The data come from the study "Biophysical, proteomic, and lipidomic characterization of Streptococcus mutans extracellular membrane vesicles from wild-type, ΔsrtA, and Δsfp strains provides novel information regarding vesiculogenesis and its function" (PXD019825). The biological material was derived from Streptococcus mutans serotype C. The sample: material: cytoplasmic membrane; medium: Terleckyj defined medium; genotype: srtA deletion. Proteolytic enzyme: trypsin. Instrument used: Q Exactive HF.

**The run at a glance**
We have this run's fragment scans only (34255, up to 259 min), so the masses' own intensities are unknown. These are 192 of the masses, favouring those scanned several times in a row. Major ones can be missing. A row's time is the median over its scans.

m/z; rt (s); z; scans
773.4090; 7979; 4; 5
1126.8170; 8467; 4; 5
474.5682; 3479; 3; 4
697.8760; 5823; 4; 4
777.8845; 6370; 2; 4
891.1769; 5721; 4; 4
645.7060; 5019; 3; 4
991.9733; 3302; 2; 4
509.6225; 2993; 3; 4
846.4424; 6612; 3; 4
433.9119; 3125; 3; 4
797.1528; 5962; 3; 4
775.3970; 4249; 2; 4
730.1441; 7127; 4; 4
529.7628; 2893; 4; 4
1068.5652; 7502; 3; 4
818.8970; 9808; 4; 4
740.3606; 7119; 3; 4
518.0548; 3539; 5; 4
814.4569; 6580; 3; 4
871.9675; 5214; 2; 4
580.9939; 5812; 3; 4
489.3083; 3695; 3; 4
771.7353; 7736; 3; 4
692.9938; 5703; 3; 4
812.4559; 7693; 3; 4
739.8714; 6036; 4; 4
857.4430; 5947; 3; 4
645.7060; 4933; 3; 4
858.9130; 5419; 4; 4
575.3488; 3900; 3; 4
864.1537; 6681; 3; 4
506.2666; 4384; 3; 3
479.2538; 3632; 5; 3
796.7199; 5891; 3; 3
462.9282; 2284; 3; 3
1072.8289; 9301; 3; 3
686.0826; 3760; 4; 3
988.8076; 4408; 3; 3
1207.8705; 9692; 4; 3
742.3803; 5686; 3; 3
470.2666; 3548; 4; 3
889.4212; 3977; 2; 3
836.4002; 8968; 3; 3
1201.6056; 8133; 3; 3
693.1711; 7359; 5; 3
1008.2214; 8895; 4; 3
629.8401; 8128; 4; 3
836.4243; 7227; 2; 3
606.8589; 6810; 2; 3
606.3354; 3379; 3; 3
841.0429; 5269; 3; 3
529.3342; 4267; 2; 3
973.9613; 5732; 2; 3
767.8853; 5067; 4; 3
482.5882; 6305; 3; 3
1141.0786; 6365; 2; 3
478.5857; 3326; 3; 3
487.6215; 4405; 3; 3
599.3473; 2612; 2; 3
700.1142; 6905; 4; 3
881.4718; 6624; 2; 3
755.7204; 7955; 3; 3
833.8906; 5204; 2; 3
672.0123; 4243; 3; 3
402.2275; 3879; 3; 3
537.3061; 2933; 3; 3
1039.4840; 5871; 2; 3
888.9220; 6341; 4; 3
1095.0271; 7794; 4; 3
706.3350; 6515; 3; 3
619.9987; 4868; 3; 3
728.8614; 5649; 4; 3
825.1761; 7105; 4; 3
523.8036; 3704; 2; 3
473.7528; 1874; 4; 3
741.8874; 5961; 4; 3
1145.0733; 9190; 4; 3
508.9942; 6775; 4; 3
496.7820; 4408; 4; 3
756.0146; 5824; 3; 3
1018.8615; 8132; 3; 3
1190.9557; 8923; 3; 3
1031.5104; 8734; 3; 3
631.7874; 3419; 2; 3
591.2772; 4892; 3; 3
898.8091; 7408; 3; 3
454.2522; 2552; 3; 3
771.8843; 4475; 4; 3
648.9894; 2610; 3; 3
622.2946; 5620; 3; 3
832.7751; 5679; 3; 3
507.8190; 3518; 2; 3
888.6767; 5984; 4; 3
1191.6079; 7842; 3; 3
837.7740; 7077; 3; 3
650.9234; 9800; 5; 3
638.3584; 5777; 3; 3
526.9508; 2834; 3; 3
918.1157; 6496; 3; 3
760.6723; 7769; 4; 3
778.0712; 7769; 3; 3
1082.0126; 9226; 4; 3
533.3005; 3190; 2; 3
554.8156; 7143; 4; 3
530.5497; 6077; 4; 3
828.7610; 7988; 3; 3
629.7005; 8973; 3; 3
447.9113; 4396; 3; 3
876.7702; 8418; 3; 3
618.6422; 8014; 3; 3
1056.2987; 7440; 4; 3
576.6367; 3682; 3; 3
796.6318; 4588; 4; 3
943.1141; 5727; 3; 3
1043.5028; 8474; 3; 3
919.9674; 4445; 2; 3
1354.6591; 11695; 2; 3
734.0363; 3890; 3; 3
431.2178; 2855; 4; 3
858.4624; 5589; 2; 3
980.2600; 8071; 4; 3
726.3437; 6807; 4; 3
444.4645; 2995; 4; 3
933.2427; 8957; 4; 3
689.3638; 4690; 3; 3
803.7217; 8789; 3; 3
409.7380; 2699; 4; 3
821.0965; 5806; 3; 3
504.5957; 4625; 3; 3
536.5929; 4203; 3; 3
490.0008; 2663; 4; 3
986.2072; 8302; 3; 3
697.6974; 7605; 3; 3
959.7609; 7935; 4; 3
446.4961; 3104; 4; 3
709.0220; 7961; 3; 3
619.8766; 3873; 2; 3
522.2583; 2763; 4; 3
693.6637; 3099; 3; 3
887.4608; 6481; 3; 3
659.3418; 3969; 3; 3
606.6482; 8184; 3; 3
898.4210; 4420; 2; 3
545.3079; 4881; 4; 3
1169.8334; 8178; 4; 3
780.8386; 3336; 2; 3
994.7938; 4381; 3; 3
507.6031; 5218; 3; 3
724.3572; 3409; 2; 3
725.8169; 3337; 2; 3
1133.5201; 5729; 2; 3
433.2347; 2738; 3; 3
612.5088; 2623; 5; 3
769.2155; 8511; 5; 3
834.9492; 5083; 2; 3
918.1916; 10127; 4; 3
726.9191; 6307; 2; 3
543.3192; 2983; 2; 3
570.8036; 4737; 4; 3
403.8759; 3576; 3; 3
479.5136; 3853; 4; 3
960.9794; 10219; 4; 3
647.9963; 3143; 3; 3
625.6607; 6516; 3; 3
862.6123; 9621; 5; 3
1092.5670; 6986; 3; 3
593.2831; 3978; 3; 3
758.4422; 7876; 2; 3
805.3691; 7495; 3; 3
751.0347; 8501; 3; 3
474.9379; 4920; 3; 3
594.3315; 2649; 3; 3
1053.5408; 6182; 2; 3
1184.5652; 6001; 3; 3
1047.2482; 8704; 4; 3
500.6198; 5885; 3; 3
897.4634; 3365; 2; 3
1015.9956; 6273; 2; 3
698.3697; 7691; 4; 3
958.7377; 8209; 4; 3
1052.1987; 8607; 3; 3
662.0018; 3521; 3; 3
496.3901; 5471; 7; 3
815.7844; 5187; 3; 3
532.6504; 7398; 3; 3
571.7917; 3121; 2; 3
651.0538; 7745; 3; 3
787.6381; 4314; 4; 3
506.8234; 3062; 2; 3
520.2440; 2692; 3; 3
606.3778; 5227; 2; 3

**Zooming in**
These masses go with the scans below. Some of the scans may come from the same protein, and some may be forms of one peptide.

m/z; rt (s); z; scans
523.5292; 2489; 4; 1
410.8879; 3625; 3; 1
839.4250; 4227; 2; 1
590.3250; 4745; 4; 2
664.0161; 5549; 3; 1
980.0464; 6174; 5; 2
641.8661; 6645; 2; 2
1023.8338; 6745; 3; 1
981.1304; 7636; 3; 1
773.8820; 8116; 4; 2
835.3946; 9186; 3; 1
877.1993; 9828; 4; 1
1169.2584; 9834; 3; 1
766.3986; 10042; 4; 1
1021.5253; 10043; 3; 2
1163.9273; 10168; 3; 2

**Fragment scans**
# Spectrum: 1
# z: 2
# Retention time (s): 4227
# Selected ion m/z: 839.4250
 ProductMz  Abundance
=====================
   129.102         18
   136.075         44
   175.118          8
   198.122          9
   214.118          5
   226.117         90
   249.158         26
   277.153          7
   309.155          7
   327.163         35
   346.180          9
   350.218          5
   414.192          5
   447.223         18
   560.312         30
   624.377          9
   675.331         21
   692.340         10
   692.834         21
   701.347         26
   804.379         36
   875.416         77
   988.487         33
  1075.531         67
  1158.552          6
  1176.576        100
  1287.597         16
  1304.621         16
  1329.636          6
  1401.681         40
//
Sequence: LYPQTSLAEDITGNR
Posterior probability: 99%
Lower-ranked matches: -
Protein: Peptidase (SMU_2153c, Q8DRR6)
Peaks accounted for: 175.12 = y1; 346.18 = y3; 447.22 = y4; 560.31 = y5; 675.33 = y6; 804.38 = y7; 875.42 = y8; 988.49 = y9; 1075.53 = y10; 1176.58 = y11; 1304.62 = y12; 1401.68 = y13; 701.35 = y13++; 277.15 = b2; 1158.55 = y11-H2O; 1287.60 = y12-NH3; 692.34 = y13-H2O++; 692.83 = y13-NH3++; 249.16 = a2; 198.12 = int PQ-CO; 226.12 = int PQ; 309.16 = int PQT-H2O; 327.16 = int PQT; 414.19 = int PQTS; 136.08 = immonium Y

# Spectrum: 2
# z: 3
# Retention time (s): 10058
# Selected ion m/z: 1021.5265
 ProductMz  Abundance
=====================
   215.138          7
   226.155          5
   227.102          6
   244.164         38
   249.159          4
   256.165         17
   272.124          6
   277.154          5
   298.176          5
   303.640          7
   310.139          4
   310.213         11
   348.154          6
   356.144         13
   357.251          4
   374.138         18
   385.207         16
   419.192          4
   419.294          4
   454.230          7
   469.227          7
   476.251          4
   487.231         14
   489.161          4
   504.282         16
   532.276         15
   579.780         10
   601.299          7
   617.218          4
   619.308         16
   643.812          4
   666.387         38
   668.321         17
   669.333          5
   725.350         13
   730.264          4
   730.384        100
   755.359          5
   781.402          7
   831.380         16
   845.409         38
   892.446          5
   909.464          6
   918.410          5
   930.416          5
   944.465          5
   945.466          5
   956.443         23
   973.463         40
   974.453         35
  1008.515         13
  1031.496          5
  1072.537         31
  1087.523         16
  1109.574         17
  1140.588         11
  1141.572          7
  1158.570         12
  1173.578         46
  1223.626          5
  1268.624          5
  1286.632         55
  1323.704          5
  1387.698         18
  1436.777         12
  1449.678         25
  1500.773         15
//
Sequence: LAAEFSPEELAQYILTLTVQDPEM(+15.99)LPK
Posterior probability: 99%
Lower-ranked matches: -
Protein: DEAD-box ATP-dependent RNA helicase CshA (cshA, A0AAX1K0W5)
Peaks accounted for: 244.16 = y2; 357.25 = y3; 504.28 = y4; 730.38 = y6; 973.46 = y8; 487.23 = y8++; 1072.54 = y9; 1173.58 = y10; 1387.70 = y12; 1500.77 = y13; 1109.57 = y19++; 256.17 = b3; 385.21 = b4; 532.28 = b5; 619.31 = b6; 845.41 = b8; 974.45 = b9; 1087.52 = b10; 1158.57 = b11; 1286.63 = b12; 1449.68 = b13; 226.16 = y2-H2O; 909.46 = y8-CH4SO; 1323.70 = y12-CH4SO; 601.30 = b6-H2O; 956.44 = b9-H2O; 1268.62 = b12-H2O; 215.14 = int LT; 227.10 = int PE; 249.16 = int YI-CO; 272.12 = int AAE; 277.15 = int YI; 348.15 = int AEF; 356.14 = int PEE; 374.14 = int PEM(+15.99); 419.19 = int AAEF; 469.23 = int PEEL; 476.25 = int LAQY; 489.16 = int DPEM(+15.99); 668.32 = int PEELAQ

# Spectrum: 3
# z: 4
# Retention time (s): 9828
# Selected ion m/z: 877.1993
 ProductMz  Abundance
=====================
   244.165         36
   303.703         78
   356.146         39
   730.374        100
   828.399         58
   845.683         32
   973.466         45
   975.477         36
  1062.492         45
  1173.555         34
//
Compared with scan 2, this peptide measures about 443.21 Da heavier. Shared peaks include scan 2's y2, y6, y8 and y10. Shifted by that mass: scan 2's b4 to 828.40 (b8 here), b5 to 975.48 (b9 here).
Sequence: DAEKLAAEFSPEELAQYILTLTVQDPEM(+15.99)LPK
Posterior probability: 60%
Lower-ranked matches: -
Protein: DEAD-box ATP-dependent RNA helicase CshA (cshA, A0AAX1K0W5), if the peptide is right
Peaks accounted for: 244.17 = y2; 730.37 = y6; 973.47 = y8; 1173.56 = y10; 828.40 = b8; 975.48 = b9; 1062.49 = b10; 356.15 = int PEE

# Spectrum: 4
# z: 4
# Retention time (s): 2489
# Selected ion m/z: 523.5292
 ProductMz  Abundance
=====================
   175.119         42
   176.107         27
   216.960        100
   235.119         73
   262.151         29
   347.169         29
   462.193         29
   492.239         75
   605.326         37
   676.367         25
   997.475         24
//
Sequence: DKLEKGESVTVTQAITESR
Posterior probability: 90%
Lower-ranked matches: -
Protein: DUF975 family protein (IGS65_005280, A0AAX1JZL9)
Peaks accounted for: 175.12 = y1; 262.15 = y2; 492.24 = y4; 605.33 = y5; 676.37 = y6; 235.12 = b4-NH3++

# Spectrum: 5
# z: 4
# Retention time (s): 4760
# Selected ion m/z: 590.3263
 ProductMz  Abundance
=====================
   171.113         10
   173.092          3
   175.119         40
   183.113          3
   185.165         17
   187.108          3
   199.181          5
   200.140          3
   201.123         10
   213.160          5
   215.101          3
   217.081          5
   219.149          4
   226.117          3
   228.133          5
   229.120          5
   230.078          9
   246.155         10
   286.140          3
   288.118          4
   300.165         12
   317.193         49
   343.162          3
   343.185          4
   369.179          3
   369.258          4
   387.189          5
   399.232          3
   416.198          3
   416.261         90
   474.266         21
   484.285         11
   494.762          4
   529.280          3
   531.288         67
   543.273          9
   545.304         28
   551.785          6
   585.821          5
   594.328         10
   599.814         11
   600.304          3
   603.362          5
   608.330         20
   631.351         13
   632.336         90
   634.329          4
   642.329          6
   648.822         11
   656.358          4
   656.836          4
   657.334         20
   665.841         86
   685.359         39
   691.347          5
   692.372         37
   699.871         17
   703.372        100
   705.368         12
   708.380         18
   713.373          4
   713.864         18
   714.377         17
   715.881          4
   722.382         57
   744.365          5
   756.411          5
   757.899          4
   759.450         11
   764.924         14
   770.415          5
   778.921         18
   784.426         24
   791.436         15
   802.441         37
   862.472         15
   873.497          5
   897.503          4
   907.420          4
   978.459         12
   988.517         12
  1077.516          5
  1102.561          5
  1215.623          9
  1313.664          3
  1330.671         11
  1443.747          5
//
Sequence: VLRDFKNDNLDILVATDVAAR
Posterior probability: 99%
Lower-ranked matches: -
Protein: DEAD-box ATP-dependent RNA helicase CshA (cshA, A0AAX1K0W5)
Peaks accounted for: 175.12 = y1; 246.16 = y2; 317.19 = y3; 416.26 = y4; 531.29 = y5; 632.34 = y6; 703.37 = y7; 802.44 = y8; 213.16 = b2; 369.26 = b3; 484.29 = b4; 631.35 = b5; 759.45 = b6; 873.50 = b7; 988.52 = b8; 494.76 = b8++; 1102.56 = b9; 551.79 = b9++; 608.33 = b10++; 1330.67 = b11; 665.84 = b11++; 1443.75 = b12; 722.38 = b12++; 778.92 = b13++; 300.17 = y3-NH3; 399.23 = y4-NH3; 685.36 = y7-H2O; 343.19 = y7-H2O++; 784.43 = y8-H2O; 543.27 = b9-NH3++; 599.81 = b10-NH3++; 656.84 = b11-H2O++; 713.37 = b12-H2O++; 713.86 = b12-NH3++; 770.42 = b13-NH3++; 185.17 = a2; 603.36 = a5; 585.82 = parent-H2O++++; 171.11 = int VA; 173.09 = int AT; 187.11 = int DV-CO; 200.14 = int NL-CO; 201.12 = int LD-CO; 215.10 = int DV; 217.08 = int TD; 228.13 = int NL; 229.12 = int LD; 230.08 = int ND; 286.14 = int DVA; 288.12 = int ATD; 343.16 = int DNL; 387.19 = int VATD

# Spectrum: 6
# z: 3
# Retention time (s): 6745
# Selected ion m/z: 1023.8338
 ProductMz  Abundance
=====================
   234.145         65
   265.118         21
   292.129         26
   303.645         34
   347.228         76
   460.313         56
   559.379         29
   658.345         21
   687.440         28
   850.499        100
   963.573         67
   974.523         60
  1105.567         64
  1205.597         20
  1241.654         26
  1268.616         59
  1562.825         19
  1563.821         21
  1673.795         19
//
Sequence: KIITQEFNMYQDDSDDYLYQVILSK
Posterior probability: 99%
Lower-ranked matches: -
Protein: Peptidase (SMU_2153c, Q8DRR6)
Peaks accounted for: 234.15 = y2; 347.23 = y3; 460.31 = y4; 559.38 = y5; 687.44 = y6; 850.50 = y7; 963.57 = y8; 1241.65 = y10; 1673.80 = y14; 974.52 = b8; 1105.57 = b9; 1268.62 = b10; 292.13 = int YQ

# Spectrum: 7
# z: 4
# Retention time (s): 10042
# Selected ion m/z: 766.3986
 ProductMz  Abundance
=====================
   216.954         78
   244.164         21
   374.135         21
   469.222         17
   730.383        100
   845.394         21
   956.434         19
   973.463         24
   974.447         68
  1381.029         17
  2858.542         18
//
Same neutral mass as scan 2, at another charge and at about the same time. The peaks in common include that scan's b8, b9, y2, y6 and y8.
Sequence: LAAEFSPEELAQYILTLTVQDPEM(+15.99)LPK
Posterior probability: 60%
Lower-ranked matches: -
Protein: DEAD-box ATP-dependent RNA helicase CshA (cshA, A0AAX1K0W5), if the peptide is right
Peaks accounted for: 244.16 = y2; 730.38 = y6; 973.46 = y8; 845.39 = b8; 974.45 = b9; 956.43 = b9-H2O; 374.14 = int PEM(+15.99)

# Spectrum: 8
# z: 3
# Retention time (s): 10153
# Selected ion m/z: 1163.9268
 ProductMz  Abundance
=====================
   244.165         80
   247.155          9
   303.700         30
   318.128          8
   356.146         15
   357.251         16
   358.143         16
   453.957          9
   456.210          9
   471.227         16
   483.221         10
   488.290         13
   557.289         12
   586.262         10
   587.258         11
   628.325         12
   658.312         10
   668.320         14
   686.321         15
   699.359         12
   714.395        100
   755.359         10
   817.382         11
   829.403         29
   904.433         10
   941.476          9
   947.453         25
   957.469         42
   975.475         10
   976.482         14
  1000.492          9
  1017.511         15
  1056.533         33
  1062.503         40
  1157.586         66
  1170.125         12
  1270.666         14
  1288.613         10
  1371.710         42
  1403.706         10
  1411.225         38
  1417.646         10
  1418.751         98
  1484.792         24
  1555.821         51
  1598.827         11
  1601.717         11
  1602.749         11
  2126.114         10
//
Against scan 2, the neutral mass is about 427.20 Da heavier. Recurring here: that scan's y2 and y3. Shifted by that mass: that scan's y6 to 1157.59 (y10 here).
Sequence: DAEKLAAEFSPEELAQYILTLTVQDPEMLPK
Posterior probability: 99%
Lower-ranked matches: -
Protein: DEAD-box ATP-dependent RNA helicase CshA (cshA, A0AAX1K0W5)
Peaks accounted for: 244.17 = y2; 357.25 = y3; 488.29 = y4; 714.40 = y6; 829.40 = y7; 957.47 = y8; 1056.53 = y9; 1157.59 = y10; 1270.67 = y11; 1371.71 = y12; 1484.79 = y13; 557.29 = b5; 628.33 = b6; 699.36 = b7; 975.48 = b9; 1062.50 = b10; 1288.61 = b12; 1417.65 = b13; 356.15 = int PEE; 358.14 = int PEM; 471.23 = int PEML; 668.32 = int PEELAQ

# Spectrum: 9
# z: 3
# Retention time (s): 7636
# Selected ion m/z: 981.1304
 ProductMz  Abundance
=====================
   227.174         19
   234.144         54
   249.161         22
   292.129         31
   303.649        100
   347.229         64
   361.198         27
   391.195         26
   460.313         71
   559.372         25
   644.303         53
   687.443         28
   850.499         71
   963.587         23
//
Against scan 6, this peptide measures about 128.11 Da lighter. Shared peaks include scan 6's y2, y3, y4, y5, y6, y7 and y8.
Sequence: IITQEFNMYQDDSDDYLYQVILSK
Posterior probability: 90%
Lower-ranked matches: -
Protein: Peptidase (SMU_2153c, Q8DRR6)
Peaks accounted for: 234.14 = y2; 347.23 = y3; 460.31 = y4; 559.37 = y5; 687.44 = y6; 850.50 = y7; 963.59 = y8; 227.17 = b2; 292.13 = int YQ; 391.20 = int YQV

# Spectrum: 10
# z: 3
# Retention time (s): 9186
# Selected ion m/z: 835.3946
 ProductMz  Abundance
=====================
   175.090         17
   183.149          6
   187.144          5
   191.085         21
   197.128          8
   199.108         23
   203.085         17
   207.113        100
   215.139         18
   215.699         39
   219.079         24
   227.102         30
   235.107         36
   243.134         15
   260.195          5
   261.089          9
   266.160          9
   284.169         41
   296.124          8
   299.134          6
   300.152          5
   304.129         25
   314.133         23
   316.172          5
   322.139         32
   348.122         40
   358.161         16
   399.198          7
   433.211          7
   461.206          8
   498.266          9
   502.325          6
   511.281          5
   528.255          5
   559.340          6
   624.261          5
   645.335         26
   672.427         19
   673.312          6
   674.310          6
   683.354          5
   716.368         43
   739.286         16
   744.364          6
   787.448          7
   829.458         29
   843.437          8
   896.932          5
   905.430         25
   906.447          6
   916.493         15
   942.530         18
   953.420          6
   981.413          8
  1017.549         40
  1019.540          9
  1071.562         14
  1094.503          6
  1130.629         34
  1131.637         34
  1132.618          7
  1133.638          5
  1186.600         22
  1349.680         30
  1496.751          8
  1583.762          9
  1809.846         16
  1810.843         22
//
Sequence: SFSMEIPESFYDELIAFVDHK
Posterior probability: 99%
Lower-ranked matches: -
Protein: YlxR family protein (IGS65_005770, A0AAX1K062)
Peaks accounted for: 284.17 = y2; 399.20 = y3; 498.27 = y4; 645.34 = y5; 716.37 = y6; 829.46 = y7; 942.53 = y8; 1186.60 = y10; 1349.68 = y11; 1496.75 = y12; 1583.76 = y13; 1809.85 = y15; 905.43 = y15++; 235.11 = b2; 322.14 = b3; 266.16 = y2-H2O; 896.93 = y15-NH3++; 304.13 = b3-H2O; 207.11 = a2; 191.09 = int SM-CO; 199.11 = int PE-CO; 215.14 = int EI-CO; 219.08 = int SM; 227.10 = int PE; 243.13 = int EI; 261.09 = int ME; 296.12 = int PES-H2O; 314.13 = int PES; 348.12 = int SME; 358.16 = int DEL; 461.21 = int SMEI; 624.26 = int PESFY; 739.29 = int PESFYD; 1810.84 = y15 isotope
Probable co-eluting peptide: AMLEDIAVLTGGTVITEDLGLELK, charge 3, m/z 834.45; its peaks: 203.09 = b2; 260.20 = y2; 559.34 = y5; 672.43 = y6; 787.45 = y7; 916.49 = y8; 1017.55 = y9; 1130.63 = y10

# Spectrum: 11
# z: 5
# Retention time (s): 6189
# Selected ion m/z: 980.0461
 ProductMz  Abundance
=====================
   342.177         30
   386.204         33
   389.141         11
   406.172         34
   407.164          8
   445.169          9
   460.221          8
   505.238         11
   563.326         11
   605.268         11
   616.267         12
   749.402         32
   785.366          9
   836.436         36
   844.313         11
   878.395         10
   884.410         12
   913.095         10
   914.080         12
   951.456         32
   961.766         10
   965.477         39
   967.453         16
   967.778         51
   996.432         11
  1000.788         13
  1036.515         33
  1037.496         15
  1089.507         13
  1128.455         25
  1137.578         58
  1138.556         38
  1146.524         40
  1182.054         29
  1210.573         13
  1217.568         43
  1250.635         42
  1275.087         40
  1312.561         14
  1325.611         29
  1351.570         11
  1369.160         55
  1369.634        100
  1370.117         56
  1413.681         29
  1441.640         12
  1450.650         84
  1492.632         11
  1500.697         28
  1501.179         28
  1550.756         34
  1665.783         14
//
Sequence: no peptide assigned

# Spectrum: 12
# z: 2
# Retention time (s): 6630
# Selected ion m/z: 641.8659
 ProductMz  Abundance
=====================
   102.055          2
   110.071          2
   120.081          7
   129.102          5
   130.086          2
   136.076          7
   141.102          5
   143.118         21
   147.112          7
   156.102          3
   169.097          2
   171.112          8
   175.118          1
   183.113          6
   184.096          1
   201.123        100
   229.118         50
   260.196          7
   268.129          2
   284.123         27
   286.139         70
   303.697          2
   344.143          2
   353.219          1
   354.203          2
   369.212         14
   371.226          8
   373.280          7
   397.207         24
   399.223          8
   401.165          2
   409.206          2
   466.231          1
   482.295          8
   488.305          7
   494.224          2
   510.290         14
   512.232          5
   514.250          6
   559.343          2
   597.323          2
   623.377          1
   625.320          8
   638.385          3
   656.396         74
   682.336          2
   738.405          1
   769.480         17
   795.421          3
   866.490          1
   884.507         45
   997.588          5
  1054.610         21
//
Sequence: no reliable match

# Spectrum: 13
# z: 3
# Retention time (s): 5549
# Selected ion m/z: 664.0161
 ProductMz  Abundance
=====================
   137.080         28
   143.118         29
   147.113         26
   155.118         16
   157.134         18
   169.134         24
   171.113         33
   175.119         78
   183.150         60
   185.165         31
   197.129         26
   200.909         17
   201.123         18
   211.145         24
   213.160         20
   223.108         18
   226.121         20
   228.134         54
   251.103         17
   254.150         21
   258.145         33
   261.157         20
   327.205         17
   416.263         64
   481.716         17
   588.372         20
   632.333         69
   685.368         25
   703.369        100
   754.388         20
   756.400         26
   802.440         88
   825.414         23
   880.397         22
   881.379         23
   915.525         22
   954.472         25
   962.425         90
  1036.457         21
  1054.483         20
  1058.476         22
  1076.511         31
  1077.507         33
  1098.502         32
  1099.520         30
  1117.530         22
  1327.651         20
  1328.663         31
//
Against scan 5, the neutral mass is about 368.25 Da lighter. Recurring here: that scan's y1, y4, y6, y7 and y8. Moved by the same mass, divided by the ion's charge: that scan's b11 to 962.43 (b8 here), b11++ to 481.72 (b8++ here).
Sequence: DFKNDNLDILVATDVAAR
Posterior probability: 90%
Lower-ranked matches: -
Protein: DEAD-box ATP-dependent RNA helicase CshA (cshA, A0AAX1K0W5)
Peaks accounted for: 175.12 = y1; 416.26 = y4; 632.33 = y6; 703.37 = y7; 802.44 = y8; 915.53 = y9; 962.43 = b8; 481.72 = b8++; 685.37 = y7-H2O; 1058.48 = b9-NH3

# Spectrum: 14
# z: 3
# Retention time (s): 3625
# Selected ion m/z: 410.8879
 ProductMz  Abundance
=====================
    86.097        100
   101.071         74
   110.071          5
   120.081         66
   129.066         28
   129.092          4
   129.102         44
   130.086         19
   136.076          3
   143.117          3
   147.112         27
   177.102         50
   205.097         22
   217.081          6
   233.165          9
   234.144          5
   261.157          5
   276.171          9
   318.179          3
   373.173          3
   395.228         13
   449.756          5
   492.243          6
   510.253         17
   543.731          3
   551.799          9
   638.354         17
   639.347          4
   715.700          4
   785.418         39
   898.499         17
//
Sequence: GAGFLFKDTFK
Posterior probability: 99%
Lower-ranked matches: -
Protein: CDP-diacylglycerol--glycerol-3-phosphate 3-phosphatidyltransferase (pgsA, A0AAX1K1W0)
Peaks accounted for: 147.11 = y1; 395.23 = y3; 510.25 = y4; 638.35 = y5; 785.42 = y6; 898.50 = y7; 449.76 = y7++; 551.80 = y9++; 129.07 = b2; 129.10 = y1-H2O; 130.09 = y1-NH3; 276.17 = y2-H2O; 492.24 = y4-H2O; 101.07 = a2; 177.10 = int GF-CO; 205.10 = int GF; 217.08 = int DT; 233.17 = int FL-CO; 261.16 = int FL; 318.18 = int GFL; 86.10 = immonium L/I; 120.08 = immonium F

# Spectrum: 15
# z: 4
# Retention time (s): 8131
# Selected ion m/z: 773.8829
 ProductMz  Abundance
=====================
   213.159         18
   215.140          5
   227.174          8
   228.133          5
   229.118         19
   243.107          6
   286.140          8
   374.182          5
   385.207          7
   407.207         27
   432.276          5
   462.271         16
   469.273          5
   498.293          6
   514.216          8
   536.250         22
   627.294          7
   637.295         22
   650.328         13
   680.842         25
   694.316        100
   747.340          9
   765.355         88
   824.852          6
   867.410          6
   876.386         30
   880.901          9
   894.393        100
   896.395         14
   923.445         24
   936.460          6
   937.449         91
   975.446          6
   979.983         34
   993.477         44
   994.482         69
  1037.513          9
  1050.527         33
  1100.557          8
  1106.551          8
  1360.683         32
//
Sequence: no confident match

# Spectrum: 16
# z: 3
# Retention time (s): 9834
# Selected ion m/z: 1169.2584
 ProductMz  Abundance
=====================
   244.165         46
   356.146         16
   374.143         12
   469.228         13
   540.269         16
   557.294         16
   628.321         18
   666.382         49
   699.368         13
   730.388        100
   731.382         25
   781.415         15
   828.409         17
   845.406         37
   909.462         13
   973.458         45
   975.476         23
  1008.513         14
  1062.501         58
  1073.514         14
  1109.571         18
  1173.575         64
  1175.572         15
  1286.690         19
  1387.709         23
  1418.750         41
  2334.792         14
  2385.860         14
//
Relative to scan 8, this peptide measures about 15.99 Da heavier. Recurring here: scan 8's b5, b6, b7, b9, b10 and y2. Moved by the same mass: that scan's y6 to 730.39, y7 to 845.41, y8 to 973.46, y10 to 1173.58, y12 to 1387.71.
Sequence: DAEKLAAEFSPEELAQYILTLTVQDPEM(+15.99)LPK
Posterior probability: 90%
Lower-ranked matches: -
Protein: DEAD-box ATP-dependent RNA helicase CshA (cshA, A0AAX1K0W5)
Peaks accounted for: 244.17 = y2; 730.39 = y6; 845.41 = y7; 973.46 = y8; 1173.58 = y10; 1286.69 = y11; 1387.71 = y12; 1109.57 = y19++; 557.29 = b5; 628.32 = b6; 699.37 = b7; 828.41 = b8; 975.48 = b9; 1062.50 = b10; 666.38 = y6-CH4SO; 909.46 = y8-CH4SO; 540.27 = b5-NH3; 356.15 = int PEE; 469.23 = int PEEL

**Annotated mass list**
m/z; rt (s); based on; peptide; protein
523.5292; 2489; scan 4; DKLEKGESVTVTQAITESR; DUF975 family protein (A0AAX1JZL9)
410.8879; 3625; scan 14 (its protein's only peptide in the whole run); GAGFLFKDTFK; pgsA (rests on one peptide)
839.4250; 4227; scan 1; LYPQTSLAEDITGNR; Peptidase (Q8DRR6)
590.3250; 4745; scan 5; VLRDFKNDNLDILVATDVAAR; cshA
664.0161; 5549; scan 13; DFKNDNLDILVATDVAAR; cshA
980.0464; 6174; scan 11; unknown; -
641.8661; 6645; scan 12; unknown; -
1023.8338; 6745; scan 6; KIITQEFNMYQDDSDDYLYQVILSK; Peptidase (Q8DRR6)
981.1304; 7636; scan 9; IITQEFNMYQDDSDDYLYQVILSK; Peptidase (Q8DRR6)
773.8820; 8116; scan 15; unknown; -
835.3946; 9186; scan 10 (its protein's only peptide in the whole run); SFSMEIPESFYDELIAFVDHK; YlxR family protein (A0AAX1K062) (rests on one peptide)
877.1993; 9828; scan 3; DAEKLAAEFSPEELAQYILTLTVQDPEM(+15.99)LPK (uncertain); cshA, if the peptide is right
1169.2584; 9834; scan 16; DAEKLAAEFSPEELAQYILTLTVQDPEM(+15.99)LPK; cshA
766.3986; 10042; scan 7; LAAEFSPEELAQYILTLTVQDPEM(+15.99)LPK (uncertain); cshA, if the peptide is right
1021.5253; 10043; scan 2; LAAEFSPEELAQYILTLTVQDPEM(+15.99)LPK; cshA
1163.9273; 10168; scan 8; DAEKLAAEFSPEELAQYILTLTVQDPEMLPK; cshA

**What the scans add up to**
- Scans 1, 6 and 9: 3 peptides of Peptidase (SMU_2153c, Q8DRR6). These scans cover residues 141-180 of its 430 residues.
- Scans 2, 5, 8, 13 and 16: 4 peptides of DEAD-box ATP-dependent RNA helicase CshA (cshA, A0AAX1K0W5). These scans cover residues 281-301 and 404-434 of its 517 residues. Scans 3 and 7 may belong here too.